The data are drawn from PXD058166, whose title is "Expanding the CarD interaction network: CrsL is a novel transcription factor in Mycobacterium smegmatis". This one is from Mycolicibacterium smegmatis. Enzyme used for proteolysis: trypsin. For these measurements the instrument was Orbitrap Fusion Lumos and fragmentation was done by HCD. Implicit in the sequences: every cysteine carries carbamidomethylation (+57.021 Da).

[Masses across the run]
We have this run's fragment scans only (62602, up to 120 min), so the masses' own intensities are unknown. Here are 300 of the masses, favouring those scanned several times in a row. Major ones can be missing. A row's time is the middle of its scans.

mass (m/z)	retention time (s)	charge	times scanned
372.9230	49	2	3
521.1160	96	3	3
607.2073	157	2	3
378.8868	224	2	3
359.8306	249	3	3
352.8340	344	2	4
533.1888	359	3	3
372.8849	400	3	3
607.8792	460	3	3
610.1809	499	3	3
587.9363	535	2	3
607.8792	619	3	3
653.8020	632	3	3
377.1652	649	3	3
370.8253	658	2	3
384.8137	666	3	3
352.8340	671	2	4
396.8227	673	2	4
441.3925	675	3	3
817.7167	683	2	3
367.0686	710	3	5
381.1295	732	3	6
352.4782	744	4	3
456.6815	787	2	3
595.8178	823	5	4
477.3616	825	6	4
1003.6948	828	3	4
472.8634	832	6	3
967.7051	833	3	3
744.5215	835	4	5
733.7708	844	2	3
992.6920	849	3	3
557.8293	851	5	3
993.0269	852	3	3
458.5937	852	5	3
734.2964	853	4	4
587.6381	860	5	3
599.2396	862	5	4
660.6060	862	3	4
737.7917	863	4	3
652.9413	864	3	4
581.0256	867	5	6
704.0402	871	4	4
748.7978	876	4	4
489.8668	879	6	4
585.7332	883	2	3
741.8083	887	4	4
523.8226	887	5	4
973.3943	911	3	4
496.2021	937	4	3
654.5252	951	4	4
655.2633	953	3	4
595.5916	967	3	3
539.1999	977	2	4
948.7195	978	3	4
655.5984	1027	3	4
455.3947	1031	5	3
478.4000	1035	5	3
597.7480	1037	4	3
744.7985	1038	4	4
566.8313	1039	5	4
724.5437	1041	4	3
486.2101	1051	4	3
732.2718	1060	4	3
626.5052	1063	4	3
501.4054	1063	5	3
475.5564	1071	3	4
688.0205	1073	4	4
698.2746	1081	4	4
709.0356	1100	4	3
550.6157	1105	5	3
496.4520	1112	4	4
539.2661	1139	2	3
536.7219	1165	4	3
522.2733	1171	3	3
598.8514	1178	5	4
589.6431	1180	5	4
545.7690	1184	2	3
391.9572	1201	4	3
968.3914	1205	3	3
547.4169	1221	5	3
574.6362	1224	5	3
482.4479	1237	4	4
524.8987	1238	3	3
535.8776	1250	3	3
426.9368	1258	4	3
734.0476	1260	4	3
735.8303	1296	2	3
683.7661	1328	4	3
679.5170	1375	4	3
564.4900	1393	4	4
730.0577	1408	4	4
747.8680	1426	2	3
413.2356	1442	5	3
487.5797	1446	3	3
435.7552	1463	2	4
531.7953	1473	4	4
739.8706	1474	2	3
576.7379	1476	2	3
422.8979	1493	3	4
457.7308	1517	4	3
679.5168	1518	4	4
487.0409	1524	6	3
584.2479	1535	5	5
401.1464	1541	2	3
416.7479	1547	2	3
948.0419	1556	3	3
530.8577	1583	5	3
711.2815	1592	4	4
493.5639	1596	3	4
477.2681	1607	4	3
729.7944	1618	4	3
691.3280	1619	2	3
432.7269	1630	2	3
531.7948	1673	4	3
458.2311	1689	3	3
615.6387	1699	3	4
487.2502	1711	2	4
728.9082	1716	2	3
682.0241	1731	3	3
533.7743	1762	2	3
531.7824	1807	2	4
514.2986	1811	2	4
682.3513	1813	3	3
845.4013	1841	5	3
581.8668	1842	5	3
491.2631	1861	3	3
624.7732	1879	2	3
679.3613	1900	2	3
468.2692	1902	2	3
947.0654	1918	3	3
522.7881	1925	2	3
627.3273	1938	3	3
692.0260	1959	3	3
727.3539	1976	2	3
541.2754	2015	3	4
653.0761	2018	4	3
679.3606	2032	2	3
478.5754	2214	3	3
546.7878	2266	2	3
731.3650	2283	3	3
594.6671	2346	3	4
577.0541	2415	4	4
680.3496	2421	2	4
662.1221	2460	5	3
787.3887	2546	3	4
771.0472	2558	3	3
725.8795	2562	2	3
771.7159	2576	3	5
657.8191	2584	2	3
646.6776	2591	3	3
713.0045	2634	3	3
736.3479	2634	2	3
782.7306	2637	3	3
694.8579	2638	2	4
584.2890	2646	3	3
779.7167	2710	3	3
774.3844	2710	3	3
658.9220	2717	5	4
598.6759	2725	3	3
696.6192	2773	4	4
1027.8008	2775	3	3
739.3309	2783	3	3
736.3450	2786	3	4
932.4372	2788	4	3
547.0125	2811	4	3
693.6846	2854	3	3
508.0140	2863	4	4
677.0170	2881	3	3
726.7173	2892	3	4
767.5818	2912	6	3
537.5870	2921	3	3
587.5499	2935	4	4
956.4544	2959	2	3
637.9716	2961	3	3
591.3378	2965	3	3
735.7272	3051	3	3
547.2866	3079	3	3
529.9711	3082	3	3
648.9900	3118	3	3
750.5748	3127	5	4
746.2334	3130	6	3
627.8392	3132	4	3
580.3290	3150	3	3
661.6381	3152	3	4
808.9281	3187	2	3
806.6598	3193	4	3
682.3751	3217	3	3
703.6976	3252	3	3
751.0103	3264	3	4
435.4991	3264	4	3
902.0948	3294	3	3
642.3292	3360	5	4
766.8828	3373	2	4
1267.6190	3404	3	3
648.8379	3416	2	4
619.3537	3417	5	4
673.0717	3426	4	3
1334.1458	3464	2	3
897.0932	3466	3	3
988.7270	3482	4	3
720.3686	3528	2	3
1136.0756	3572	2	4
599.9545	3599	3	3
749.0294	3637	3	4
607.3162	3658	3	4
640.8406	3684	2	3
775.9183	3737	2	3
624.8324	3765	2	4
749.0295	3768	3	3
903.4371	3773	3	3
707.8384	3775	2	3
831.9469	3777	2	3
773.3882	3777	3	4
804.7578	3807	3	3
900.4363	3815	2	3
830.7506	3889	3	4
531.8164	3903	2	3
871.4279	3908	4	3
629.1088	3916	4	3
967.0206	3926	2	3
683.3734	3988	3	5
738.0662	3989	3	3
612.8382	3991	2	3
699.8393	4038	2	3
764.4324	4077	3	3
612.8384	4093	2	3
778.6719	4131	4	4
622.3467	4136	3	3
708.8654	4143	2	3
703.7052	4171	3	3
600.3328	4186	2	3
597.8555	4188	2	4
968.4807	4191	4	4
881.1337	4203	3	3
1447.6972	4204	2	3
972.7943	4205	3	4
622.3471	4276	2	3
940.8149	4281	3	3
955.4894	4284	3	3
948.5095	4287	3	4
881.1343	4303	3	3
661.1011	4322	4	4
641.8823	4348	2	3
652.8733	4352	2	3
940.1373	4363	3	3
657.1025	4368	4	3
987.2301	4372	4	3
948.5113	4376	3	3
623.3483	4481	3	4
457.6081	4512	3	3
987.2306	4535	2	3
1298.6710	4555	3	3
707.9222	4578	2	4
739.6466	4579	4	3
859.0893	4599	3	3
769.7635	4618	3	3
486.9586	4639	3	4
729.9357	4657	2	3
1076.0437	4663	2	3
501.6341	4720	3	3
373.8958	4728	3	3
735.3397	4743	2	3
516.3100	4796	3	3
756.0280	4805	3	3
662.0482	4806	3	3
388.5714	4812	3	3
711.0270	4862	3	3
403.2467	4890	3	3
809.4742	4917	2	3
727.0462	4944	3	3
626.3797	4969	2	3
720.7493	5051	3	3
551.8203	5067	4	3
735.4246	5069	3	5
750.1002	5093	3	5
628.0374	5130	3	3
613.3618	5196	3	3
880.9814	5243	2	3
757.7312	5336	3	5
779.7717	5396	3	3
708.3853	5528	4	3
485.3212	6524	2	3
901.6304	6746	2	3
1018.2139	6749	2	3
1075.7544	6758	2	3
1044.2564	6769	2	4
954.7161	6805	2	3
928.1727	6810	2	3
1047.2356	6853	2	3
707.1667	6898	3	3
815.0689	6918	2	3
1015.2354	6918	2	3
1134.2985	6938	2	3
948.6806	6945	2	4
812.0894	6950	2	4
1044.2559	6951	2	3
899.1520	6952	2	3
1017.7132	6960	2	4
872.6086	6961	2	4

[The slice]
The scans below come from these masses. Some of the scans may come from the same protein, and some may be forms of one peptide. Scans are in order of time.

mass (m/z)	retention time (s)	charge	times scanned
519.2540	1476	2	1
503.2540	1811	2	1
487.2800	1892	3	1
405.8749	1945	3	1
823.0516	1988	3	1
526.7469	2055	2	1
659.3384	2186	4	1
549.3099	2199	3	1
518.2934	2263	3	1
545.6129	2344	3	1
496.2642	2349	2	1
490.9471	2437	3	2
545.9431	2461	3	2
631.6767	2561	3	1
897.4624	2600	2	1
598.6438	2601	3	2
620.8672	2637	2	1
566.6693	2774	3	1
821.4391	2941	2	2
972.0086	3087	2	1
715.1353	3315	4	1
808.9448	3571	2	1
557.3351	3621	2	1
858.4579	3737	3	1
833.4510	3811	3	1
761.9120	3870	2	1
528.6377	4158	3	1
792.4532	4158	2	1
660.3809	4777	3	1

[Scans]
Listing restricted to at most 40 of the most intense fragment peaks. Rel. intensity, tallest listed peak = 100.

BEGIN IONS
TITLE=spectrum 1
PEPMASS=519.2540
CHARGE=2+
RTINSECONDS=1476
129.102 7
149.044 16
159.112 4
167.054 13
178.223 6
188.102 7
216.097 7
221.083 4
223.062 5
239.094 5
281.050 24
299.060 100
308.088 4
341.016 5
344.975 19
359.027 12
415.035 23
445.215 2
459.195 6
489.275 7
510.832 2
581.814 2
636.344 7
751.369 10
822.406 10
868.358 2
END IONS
Leading candidate: NTADFGGSLR
Estimated probability: 90%
Annotation:
188.102,a2
216.097,b2
489.275,y5
636.344,y6
751.369,y7
822.406,y8

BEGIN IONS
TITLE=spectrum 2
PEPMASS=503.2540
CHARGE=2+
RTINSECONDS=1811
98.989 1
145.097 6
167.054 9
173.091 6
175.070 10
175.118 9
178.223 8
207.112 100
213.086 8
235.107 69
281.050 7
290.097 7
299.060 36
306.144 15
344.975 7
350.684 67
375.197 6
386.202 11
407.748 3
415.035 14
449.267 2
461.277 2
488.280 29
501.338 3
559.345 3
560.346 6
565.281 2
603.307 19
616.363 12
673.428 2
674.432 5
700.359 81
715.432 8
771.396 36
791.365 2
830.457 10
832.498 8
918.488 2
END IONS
Leading candidate: SFAPDLAER
Estimated probability: 99%
Annotation:
175.118,y1
207.112,a2
213.086,internal PD
235.107,b2
306.144,b3
350.684,y6++
375.197,y3
386.202,y7++
488.280,y4
603.307,y5
700.359,y6
771.396,y7

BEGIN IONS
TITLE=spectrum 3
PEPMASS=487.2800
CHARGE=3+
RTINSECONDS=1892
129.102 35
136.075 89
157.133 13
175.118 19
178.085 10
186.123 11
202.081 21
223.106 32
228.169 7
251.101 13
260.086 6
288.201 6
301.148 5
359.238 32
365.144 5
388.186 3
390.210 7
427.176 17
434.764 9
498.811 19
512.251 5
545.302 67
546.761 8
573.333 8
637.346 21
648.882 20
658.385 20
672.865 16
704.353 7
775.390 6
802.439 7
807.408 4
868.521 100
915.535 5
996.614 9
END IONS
Leading candidate: YSNVKPLLGEAIR
Estimated probability: 99%
Annotation:
136.075,immonium Y
175.118,y1
202.081,internal SN
223.106,a2
228.169,internal VK
251.101,b2
288.201,y2
301.148,internal SNV
359.238,y3
365.144,b3
434.764,y8++
498.811,y9++
545.302,y5
648.882,y12++
658.385,y6
802.439,b7
868.521,y8
996.614,y9

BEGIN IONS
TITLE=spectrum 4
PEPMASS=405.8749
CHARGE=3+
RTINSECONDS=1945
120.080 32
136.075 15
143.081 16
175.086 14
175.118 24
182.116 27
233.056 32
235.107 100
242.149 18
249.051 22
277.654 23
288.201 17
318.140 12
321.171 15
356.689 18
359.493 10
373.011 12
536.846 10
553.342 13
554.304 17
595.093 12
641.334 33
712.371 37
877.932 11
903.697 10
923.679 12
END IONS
Leading candidate: DFAAVASHELR
Estimated probability: 99%
Annotation:
120.080,immonium F
143.081,internal AA
175.118,y1
235.107,a2
242.149,internal AAV
277.654,y4++
288.201,y2
321.171,y5++
356.689,y6++
554.304,y4
641.334,y5
712.371,y6

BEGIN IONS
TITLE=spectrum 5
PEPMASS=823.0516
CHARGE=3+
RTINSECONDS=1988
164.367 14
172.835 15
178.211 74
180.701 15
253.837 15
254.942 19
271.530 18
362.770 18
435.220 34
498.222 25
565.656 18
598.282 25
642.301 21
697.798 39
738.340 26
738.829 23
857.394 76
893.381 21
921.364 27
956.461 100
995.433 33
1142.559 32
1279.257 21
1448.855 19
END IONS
Leading candidate: IGHETEAEQMAGASVVSTAYGSSGK
Estimated probability: 90%
Annotation:
435.220,y5
498.222,b9++
598.282,y6
697.798,b14-H2O++
738.340,b7
857.394,y9
956.461,y10
995.433,b9
1142.559,y12

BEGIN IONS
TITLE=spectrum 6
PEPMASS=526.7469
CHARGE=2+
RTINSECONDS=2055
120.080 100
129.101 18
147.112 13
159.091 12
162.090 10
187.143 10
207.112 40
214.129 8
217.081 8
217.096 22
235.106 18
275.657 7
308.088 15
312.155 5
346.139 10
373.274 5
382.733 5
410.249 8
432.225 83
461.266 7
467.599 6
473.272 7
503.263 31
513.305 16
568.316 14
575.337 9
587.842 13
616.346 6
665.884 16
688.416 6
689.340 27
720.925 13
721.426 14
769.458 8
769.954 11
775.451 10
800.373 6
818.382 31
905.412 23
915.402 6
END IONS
Leading candidate: FSEWAPGMK
Estimated probability: 99%
Annotation:
120.080,immonium F
129.101,y1-H2O
147.112,y1
159.091,immonium W
207.112,a2
217.081,internal SE
217.096,b2-H2O
235.106,b2
346.139,b3-H2O
432.225,y4
503.263,y5
689.340,y6
800.373,y7-H2O
818.382,y7
905.412,y8
Likely also present: GRPVTGPGNRPLKSLSDLLK, charge 4, m/z 527.06; its peaks: b2 214.129, b4 410.249, b6 568.316, y5 575.337, y6 688.416, y7 775.451

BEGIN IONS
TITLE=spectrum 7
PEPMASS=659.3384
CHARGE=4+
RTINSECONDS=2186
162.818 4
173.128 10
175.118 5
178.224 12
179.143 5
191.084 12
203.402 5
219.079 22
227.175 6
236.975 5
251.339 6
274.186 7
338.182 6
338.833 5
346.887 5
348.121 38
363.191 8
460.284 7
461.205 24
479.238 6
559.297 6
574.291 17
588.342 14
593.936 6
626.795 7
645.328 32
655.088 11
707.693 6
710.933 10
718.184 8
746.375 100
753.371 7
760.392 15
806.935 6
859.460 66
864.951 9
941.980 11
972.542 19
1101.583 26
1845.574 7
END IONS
Leading candidate: VGSHCVIGPDTTLTHVTVGDGASVVR
Estimated probability: 90%
Annotation:
175.118,y1
274.186,y2
338.182,internal THV
460.284,y4
588.342,y6
753.371,b7
760.392,y8
806.935,y16++
859.460,y9
Likely also present: SMELLTANGEVR, charge 2, m/z 660.34; its peaks: b2 219.079, b3 348.121, b4 461.205, b5 574.291, y6 645.328, b7 746.375, y9 972.542, y10 1101.583

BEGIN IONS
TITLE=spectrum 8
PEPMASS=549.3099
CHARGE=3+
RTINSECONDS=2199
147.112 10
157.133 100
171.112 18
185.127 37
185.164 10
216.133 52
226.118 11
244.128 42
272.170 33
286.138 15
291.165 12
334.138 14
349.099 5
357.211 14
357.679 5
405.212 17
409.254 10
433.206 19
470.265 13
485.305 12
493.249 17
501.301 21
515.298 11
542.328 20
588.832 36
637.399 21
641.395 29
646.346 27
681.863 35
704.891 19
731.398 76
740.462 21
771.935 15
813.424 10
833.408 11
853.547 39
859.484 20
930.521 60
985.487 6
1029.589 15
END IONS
Leading candidate: AIVADFVATKEPIGSK
Estimated probability: 99%
Annotation:
147.112,y1
157.133,a2
171.112,internal VA
185.127,b2
216.133,y2-H2O
286.138,internal VAD
291.165,y3
334.138,internal ADF
433.206,internal VADF
501.301,y5
515.298,y10++
588.832,y11++
646.346,y12++
681.863,y13++
731.398,y14++
859.484,y8
930.521,y9
1029.589,y10

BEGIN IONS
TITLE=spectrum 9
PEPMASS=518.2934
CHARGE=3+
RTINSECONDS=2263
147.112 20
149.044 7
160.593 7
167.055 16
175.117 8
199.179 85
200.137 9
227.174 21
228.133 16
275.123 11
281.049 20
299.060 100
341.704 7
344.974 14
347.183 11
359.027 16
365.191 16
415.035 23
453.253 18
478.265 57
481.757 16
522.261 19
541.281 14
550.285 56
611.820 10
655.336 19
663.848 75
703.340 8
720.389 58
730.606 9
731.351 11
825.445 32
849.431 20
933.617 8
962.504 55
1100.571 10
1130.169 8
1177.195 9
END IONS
Leading candidate: no peptide assigned

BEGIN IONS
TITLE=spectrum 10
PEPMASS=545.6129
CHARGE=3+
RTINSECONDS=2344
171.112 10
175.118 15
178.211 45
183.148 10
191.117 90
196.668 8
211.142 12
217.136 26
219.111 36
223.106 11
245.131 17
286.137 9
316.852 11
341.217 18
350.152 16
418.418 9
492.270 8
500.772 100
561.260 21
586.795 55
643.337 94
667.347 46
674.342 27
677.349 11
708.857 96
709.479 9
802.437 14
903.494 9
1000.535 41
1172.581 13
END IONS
Leading candidate: AFMLGDPTKIEQER
Estimated probability: 99%
Annotation:
171.112,internal LG
175.118,y1
191.117,a2
217.136,internal ML-CO
219.111,b2
245.131,internal ML
286.137,internal LGD
350.152,b3
500.772,y8++
561.260,y4
586.795,y10++
643.337,y11++
674.342,y5
708.857,y12++
802.437,y6
1000.535,y8
1172.581,y10

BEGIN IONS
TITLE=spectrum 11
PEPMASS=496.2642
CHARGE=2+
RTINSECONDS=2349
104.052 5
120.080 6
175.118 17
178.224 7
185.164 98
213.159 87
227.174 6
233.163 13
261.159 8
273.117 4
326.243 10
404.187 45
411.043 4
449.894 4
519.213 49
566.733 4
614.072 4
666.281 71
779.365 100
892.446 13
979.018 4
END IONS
Leading candidate: VLLFDGGDR
Estimated probability: 99%
Annotation:
120.080,immonium F
175.118,y1
185.164,a2
213.159,b2
227.174,internal LL
233.163,internal LF-CO
261.159,internal LF
273.117,y2-NH3
326.243,b3
404.187,y4
519.213,y5
666.281,y6
779.365,y7
892.446,y8

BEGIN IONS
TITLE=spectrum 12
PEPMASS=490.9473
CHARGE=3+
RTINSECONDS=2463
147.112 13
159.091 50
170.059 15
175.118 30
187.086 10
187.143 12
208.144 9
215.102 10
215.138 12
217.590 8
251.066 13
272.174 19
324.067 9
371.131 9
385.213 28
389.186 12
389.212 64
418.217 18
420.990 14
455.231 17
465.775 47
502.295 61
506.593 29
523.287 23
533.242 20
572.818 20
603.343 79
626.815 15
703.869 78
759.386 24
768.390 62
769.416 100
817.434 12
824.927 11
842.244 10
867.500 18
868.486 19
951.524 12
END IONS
Leading candidate: LGRLDVDVTLVDR
Estimated probability: 99%
Annotation:
175.118,y1
187.143,internal TL-CO
215.102,internal DV
215.138,internal TL
385.213,b7++
389.212,y3
502.295,y4
603.343,y5
769.416,b7
817.434,y7
868.486,b8
951.524,b9-H2O

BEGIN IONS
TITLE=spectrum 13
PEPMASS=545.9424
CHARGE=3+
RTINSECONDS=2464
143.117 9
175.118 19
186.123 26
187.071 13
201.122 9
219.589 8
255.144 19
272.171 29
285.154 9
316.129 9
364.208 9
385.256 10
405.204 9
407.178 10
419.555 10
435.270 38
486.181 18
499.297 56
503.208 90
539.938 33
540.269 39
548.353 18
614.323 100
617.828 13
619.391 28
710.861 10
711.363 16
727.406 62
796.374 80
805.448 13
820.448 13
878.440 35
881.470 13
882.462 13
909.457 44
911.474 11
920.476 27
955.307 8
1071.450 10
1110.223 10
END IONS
Leading candidate: QSGEWKDGEALFLR
Estimated probability: 99%
Annotation:
175.118,y1
407.178,b7-H2O++
435.270,y3
539.938,prec-H2O+++
540.269,prec-NH3+++
548.353,y4
617.828,y10++
619.391,y5
710.861,y12++
711.363,y12++ 13C
805.448,y7
920.476,y8

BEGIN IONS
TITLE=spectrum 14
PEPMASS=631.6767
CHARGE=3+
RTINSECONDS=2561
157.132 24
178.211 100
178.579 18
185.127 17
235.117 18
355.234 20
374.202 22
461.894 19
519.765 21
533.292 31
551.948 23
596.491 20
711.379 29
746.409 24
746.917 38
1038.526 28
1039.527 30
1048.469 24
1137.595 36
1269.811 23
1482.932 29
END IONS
Leading candidate: SGSGLGLALVAQQAELHGGK
Estimated probability: 60%
Annotation:
355.234,internal LGLA
519.765,y10++
711.379,y7
746.409,y15++
746.917,y15++ 13C
1038.526,y10
1039.527,y10 13C
1137.595,y11

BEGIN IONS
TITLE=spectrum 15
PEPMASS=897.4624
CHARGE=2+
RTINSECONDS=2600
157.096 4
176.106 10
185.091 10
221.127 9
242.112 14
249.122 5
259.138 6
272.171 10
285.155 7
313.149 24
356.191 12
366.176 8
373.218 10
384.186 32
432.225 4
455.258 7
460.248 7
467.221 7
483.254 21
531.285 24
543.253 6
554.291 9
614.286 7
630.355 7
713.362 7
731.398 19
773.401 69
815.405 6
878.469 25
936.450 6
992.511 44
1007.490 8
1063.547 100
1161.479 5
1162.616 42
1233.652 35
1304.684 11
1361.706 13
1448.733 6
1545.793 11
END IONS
Leading candidate: FTPSGAAVANFTVASTPR
Estimated probability: 99%
Annotation:
157.096,internal PS-CO
185.091,internal PS
221.127,a2
242.112,internal PSG
249.122,b2
272.171,y2
285.155,internal VAN
313.149,internal PSGA
356.191,y3-NH3
373.218,y3
384.186,internal PSGAA
460.248,y4
483.254,internal PSGAAV
531.285,y5
543.253,b6-H2O
614.286,b7-H2O
630.355,y6
713.362,b8-H2O
731.398,y7
773.401,y16++
815.405,y17-NH3++
878.469,y8
992.511,y9
1063.547,y10
1162.616,y11
1233.652,y12
1304.684,y13
1361.706,y14
1448.733,y15
1545.793,y16

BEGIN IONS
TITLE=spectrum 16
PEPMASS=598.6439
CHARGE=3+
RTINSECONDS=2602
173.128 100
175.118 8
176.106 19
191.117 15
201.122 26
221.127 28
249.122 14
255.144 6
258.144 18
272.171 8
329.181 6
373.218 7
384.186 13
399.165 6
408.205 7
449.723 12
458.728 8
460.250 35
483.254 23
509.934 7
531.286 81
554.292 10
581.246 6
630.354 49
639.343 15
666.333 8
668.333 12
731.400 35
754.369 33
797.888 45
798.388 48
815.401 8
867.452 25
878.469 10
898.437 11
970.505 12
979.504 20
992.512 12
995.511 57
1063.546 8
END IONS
The same neutral mass as scan 15, at another charge and at about the same time. The peaks in common include that scan's y3, y4, y5, y6, y7, y8, y9 and y10.
Leading candidate: FTPSGAAVANFTVASTPR
Estimated probability: 99%
Annotation:
175.118,y1
221.127,a2
249.122,b2
255.144,y2-NH3
272.171,y2
373.218,y3
384.186,internal PSGAA
460.250,y4
483.254,internal PSGAAV
531.286,y5
630.354,y6
731.400,y7
878.469,y8
898.437,b10-H2O
992.512,y9
1063.546,y10
Likely also present: SLGALDSLTYR, charge 2, m/z 598.32; its peaks: b2 201.122, b3 258.144, b4 329.181, y5 639.343, y6 754.369, y7 867.452, y9 995.511

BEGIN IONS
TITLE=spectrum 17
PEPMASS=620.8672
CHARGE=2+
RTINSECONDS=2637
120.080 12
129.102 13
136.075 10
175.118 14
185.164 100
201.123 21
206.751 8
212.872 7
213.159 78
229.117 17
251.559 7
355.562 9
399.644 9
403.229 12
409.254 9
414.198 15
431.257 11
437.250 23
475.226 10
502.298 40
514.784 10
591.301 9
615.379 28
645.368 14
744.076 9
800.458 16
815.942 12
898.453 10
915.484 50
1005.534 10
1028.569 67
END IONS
Leading candidate: LVIDNAIANAVK
Estimated probability: 99%
Annotation:
129.102,y1-H2O
185.164,a2
201.123,internal ID-CO
213.159,b2
229.117,internal ID
414.198,internal IDNA
431.257,y4
502.298,y5
514.784,y10++
615.379,y6
800.458,y8
898.453,y9-NH3
915.484,y9
1028.569,y10

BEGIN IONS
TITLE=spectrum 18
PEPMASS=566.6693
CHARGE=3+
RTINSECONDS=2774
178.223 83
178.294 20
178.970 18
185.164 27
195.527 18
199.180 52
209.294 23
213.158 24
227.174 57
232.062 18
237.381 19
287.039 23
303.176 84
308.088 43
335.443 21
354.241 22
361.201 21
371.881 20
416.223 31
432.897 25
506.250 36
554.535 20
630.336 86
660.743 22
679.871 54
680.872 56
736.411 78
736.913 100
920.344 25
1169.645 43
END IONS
Leading candidate: LLLVVITDTGRVDQR
Estimated probability: 90%
Annotation:
199.180,a2
227.174,b2
303.176,y2
416.223,y7++
630.336,y11++
679.871,y12++
736.411,y13++
736.913,y13++ 13C

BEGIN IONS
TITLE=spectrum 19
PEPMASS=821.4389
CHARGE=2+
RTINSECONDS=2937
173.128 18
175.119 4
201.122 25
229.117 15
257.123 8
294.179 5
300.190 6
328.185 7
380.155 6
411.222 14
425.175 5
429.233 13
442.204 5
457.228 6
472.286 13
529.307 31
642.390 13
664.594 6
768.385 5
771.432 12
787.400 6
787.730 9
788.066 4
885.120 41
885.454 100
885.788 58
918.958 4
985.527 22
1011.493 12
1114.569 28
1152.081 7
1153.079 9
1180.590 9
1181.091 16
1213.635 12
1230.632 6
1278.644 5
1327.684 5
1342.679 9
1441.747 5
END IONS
Leading candidate: TVVEVEVDEIGPSLR
Estimated probability: 99%
Annotation:
173.128,a2
175.119,y1
201.122,b2
300.190,b3
328.185,internal VVE
411.222,b4-H2O
429.233,b4
457.228,internal VEVE
472.286,y4
529.307,y5
642.390,y6
771.432,y7
985.527,y9
1114.569,y10
1213.635,y11
1342.679,y12
1441.747,y13

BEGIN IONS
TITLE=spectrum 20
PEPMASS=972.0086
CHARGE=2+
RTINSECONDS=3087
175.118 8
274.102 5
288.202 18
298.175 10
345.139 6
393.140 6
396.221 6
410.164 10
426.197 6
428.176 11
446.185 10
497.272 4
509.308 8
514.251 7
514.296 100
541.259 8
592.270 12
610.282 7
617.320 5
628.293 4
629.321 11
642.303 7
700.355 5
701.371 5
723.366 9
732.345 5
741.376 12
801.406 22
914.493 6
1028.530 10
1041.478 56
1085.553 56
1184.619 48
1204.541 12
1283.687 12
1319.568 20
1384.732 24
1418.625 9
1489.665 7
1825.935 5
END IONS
Leading candidate: AGDTTITVVGNLTADPELR
Estimated probability: 99%
Annotation:
175.118,y1
274.102,internal GDT
288.202,y2
345.139,b4
428.176,b5-H2O
446.185,b5
497.272,y4-NH3
514.296,y4
541.259,b6-H2O
629.321,y5
642.303,b7-H2O
700.355,y6
741.376,b8-H2O
801.406,y7
914.493,y8
1028.530,y9
1085.553,y10
1184.619,y11
1283.687,y12
1384.732,y13
Likely also present: GLTLAAVDYPPDDELEAR, charge 2, m/z 972.98; its peaks: y5 617.320, y6 732.345, y9 1041.478, y10 1204.541, y11 1319.568, y13 1489.665

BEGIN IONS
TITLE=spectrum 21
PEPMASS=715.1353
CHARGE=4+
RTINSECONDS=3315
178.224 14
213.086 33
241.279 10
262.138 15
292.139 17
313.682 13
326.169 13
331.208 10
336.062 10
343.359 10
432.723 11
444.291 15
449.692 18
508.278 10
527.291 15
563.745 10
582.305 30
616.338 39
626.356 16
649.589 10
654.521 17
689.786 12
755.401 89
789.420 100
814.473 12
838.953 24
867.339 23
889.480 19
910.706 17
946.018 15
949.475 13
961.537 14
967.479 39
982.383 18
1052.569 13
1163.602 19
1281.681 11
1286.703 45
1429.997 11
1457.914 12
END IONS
Leading candidate: AGRIEVEPDLTVPGHPEVFVVGDLVGR
Estimated probability: 99%
Annotation:
213.086,internal PD
292.139,internal PGH
313.682,b6++
326.169,internal VEP
331.208,y3
444.291,y4
527.291,b5
582.305,b11-H2O++
616.338,y6
626.356,b6
755.401,b7
789.420,y15++
814.473,y8
838.953,y16++
889.480,y17++
946.018,y18++
949.475,b9-H2O
961.537,y9
967.479,b9
1163.602,b11-H2O
1286.703,y12

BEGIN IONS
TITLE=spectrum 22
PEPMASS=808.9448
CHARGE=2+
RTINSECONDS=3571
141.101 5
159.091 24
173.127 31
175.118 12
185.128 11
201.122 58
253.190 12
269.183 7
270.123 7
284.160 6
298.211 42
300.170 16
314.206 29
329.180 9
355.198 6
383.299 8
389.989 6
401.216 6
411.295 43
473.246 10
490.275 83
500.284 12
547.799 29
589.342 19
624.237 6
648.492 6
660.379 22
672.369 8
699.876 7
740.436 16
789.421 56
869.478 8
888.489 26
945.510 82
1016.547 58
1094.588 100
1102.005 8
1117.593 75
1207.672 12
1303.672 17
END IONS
Leading candidate: TVLWTAGVEAVPFAR
Estimated probability: 99%
Annotation:
159.091,immonium W
173.127,a2
175.118,y1
201.122,b2
300.170,internal LW
314.206,b3
329.180,internal TAGV
401.216,internal LWT
473.246,y4-NH3
490.275,y4
500.284,b4
589.342,y5
660.379,y6
672.369,b6
699.876,y13-H2O++
789.421,y7
888.489,y8
945.510,y9
1016.547,y10
1117.593,y11
1303.672,y12
Likely also present: IALLLPQEGPLAGVAR, charge 2, m/z 809.49; its peaks: b2 185.128, b3 298.211, b4 411.295, y8 740.436, y9 869.478, y11 1094.588, y12 1207.672

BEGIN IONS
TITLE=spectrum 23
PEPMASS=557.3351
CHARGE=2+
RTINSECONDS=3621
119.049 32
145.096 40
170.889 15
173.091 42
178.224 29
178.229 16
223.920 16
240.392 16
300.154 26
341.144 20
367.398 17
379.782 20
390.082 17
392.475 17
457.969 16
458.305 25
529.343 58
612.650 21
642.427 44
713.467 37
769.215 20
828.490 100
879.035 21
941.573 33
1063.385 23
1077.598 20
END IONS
Leading candidate: TAIDALAAVLR
Estimated probability: 99%
Annotation:
145.096,a2
173.091,b2
300.154,internal AID
458.305,y4
529.343,y5
642.427,y6
713.467,y7
828.490,y8
941.573,y9

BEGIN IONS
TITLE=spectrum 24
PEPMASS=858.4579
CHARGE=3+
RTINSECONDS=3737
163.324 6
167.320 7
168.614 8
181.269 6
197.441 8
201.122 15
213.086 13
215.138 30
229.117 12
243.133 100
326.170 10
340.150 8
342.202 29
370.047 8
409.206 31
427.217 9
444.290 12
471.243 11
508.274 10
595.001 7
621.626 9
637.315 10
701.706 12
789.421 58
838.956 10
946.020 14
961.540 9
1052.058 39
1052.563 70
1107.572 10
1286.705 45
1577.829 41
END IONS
Relative to scan 21, this peptide measures about 284.16 Da lighter. The peaks in common include that scan's y4, y9, y12, y15++, y16++ and y18++. Shifted by that mass: that scan's b5 to 243.133 (b2 here), b6 to 342.202 (b3 here), b7 to 471.243 (b4 here).
Leading candidate: IEVEPDLTVPGHPEVFVVGDLVGR
Estimated probability: 90%
Annotation:
201.122,internal TV
213.086,internal PD
215.138,a2
229.117,internal EV
243.133,b2
326.170,internal VEP
342.202,b3
427.217,internal PDLT
444.290,y4
471.243,b4
789.421,y15++
838.956,y16++
946.020,y18++
961.540,y9
1052.058,y20++
1052.563,y20++ 13C
1107.572,y21-H2O++
1286.705,y12
1577.829,y15

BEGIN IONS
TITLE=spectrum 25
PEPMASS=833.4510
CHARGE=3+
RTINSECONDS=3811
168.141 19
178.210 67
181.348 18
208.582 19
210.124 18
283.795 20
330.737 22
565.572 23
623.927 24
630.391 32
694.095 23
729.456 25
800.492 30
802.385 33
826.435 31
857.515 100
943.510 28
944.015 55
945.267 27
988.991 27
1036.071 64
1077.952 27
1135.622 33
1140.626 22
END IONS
Leading candidate: EVAEALGRPQSFEGAVGAVLTQLR
Estimated probability: 90%
Annotation:
630.391,y5
729.456,y6
800.492,y7
826.435,b8
857.515,y8
943.510,y18++
944.015,y18++ 13C
1135.622,y22++

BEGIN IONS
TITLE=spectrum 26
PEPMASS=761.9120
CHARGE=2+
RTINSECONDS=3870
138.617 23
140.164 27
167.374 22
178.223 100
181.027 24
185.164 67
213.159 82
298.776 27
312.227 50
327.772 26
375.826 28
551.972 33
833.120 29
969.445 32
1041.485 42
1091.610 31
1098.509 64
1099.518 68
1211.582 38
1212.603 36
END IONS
Leading candidate: VLVIGGGFGGLFCAR
Estimated probability: 90%
Annotation:
185.164,a2
213.159,b2
312.227,b3
1041.485,y10
1098.509,y11
1099.518,y11 13C
1211.582,y12

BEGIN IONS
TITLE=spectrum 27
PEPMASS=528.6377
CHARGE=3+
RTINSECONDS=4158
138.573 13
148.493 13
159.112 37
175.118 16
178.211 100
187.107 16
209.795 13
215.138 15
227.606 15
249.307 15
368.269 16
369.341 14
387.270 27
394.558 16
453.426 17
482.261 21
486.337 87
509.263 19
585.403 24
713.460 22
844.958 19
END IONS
Leading candidate: SVLEALEEQVVVLR
Estimated probability: 90%
Annotation:
159.112,a2
175.118,y1
187.107,b2
387.270,y3
482.261,b5-H2O
486.337,y4
585.403,y5
713.460,y6

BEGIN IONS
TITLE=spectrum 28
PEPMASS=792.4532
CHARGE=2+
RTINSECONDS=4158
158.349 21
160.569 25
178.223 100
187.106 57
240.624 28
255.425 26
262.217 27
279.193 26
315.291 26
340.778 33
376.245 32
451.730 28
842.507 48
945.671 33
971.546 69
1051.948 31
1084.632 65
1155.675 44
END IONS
Leading candidate: SVLEALEEQVVVLR
Estimated probability: 90%
Annotation:
187.106,b2
842.507,y7
971.546,y8
1084.632,y9
1155.675,y10

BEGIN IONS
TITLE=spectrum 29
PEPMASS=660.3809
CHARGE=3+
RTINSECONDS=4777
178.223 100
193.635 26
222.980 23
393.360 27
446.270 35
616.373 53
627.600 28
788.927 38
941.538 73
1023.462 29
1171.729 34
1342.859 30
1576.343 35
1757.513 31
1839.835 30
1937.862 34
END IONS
Leading candidate: GLATALAAALANPDLGLITGR
Estimated probability: 60%
Annotation:
446.270,y4
616.373,y6
941.538,y9

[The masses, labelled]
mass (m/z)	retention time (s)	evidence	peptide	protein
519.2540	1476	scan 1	NTADFGGSLR	hrcA
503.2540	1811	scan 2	SFAPDLAER	FAD-dependent pyridine nucleotide-disulfide oxidoreductase (I7GBB6)
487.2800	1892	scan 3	YSNVKPLLGEAIR	FAD-dependent pyridine nucleotide-disulfide oxidoreductase (I7GBB6)
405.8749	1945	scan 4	DFAAVASHELR	histidine kinase (A0QW36)
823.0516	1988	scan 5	IGHETEAEQMAGASVVSTAYGSSGK	hrcA
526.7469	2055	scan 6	FSEWAPGMK	FAD-dependent pyridine nucleotide-disulfide oxidoreductase (I7GBB6)
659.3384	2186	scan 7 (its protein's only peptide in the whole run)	VGSHCVIGPDTTLTHVTVGDGASVVR	glmU (rests on one peptide)
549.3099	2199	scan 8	AIVADFVATKEPIGSK	hrcA
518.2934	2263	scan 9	not assigned	-
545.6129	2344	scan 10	AFMLGDPTKIEQER	FAD-dependent pyridine nucleotide-disulfide oxidoreductase (I7GBB6)
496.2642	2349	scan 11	VLLFDGGDR	FAD-dependent pyridine nucleotide-disulfide oxidoreductase (I7GBB6)
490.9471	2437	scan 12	LGRLDVDVTLVDR	FAD-dependent pyridine nucleotide-disulfide oxidoreductase (I7GBB6)
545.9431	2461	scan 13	QSGEWKDGEALFLR	ssb
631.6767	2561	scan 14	SGSGLGLALVAQQAELHGGK (uncertain)	histidine kinase (A0QW36), if the peptide is right
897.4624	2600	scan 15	FTPSGAAVANFTVASTPR	ssb
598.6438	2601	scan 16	FTPSGAAVANFTVASTPR	ssb
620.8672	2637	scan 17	LVIDNAIANAVK	histidine kinase (A0QW36)
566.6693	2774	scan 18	LLLVVITDTGRVDQR	hrcA
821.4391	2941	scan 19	TVVEVEVDEIGPSLR	ssb
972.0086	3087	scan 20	AGDTTITVVGNLTADPELR	ssb
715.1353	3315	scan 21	AGRIEVEPDLTVPGHPEVFVVGDLVGR	FAD-dependent pyridine nucleotide-disulfide oxidoreductase (I7GBB6)
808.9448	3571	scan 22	TVLWTAGVEAVPFAR	FAD-dependent pyridine nucleotide-disulfide oxidoreductase (I7GBB6)
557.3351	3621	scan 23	TAIDALAAVLR	dacB
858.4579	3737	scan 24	IEVEPDLTVPGHPEVFVVGDLVGR	FAD-dependent pyridine nucleotide-disulfide oxidoreductase (I7GBB6)
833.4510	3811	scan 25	EVAEALGRPQSFEGAVGAVLTQLR	dacB
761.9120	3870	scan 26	VLVIGGGFGGLFCAR	FAD-dependent pyridine nucleotide-disulfide oxidoreductase (I7GBB6)
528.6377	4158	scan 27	SVLEALEEQVVVLR	hrcA
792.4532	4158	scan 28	SVLEALEEQVVVLR	hrcA
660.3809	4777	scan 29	GLATALAAALANPDLGLITGR (uncertain)	dacB, if the peptide is right

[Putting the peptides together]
- Scans 1, 5, 8, 18, 27 and 28: 5 peptides of Heat-inducible transcription repressor HrcA (hrcA, A0R0T9). These scans cover residues 14-29, 148-162, 245-268 and 283-307 of its 343 residues.
- Scans 2, 3, 6, 10, 11, 12, 21, 22, 24 and 26: 10 peptides of FAD-dependent pyridine nucleotide-disulfide oxidoreductase (MSMEI_3376, I7GBB6). These scans cover residues 9-23, 25-37, 71-83, 124-132, 204-212, 216-224, 267-281, 294-320 and 421-434 of its 459 residues.
- Scans 4 and 17: 2 peptides of histidine kinase (MSMEG_2793, A0QW36). These scans cover residues 244-254 and 356-367 of its 465 residues. Scan 14 may belong here too.
- Scans 13, 15, 16, 19 and 20: 4 peptides of Single-stranded DNA-binding protein (ssb, Q9AFI5). These scans cover residues 2-38, 43-56 and 97-111 of its 165 residues.
- Scans 23 and 25: 2 peptides of Carboxypeptidase DacB (dacB, A0R596). These scans cover residues 305-328 and 444-454 of its 460 residues. Scan 29 may belong here too.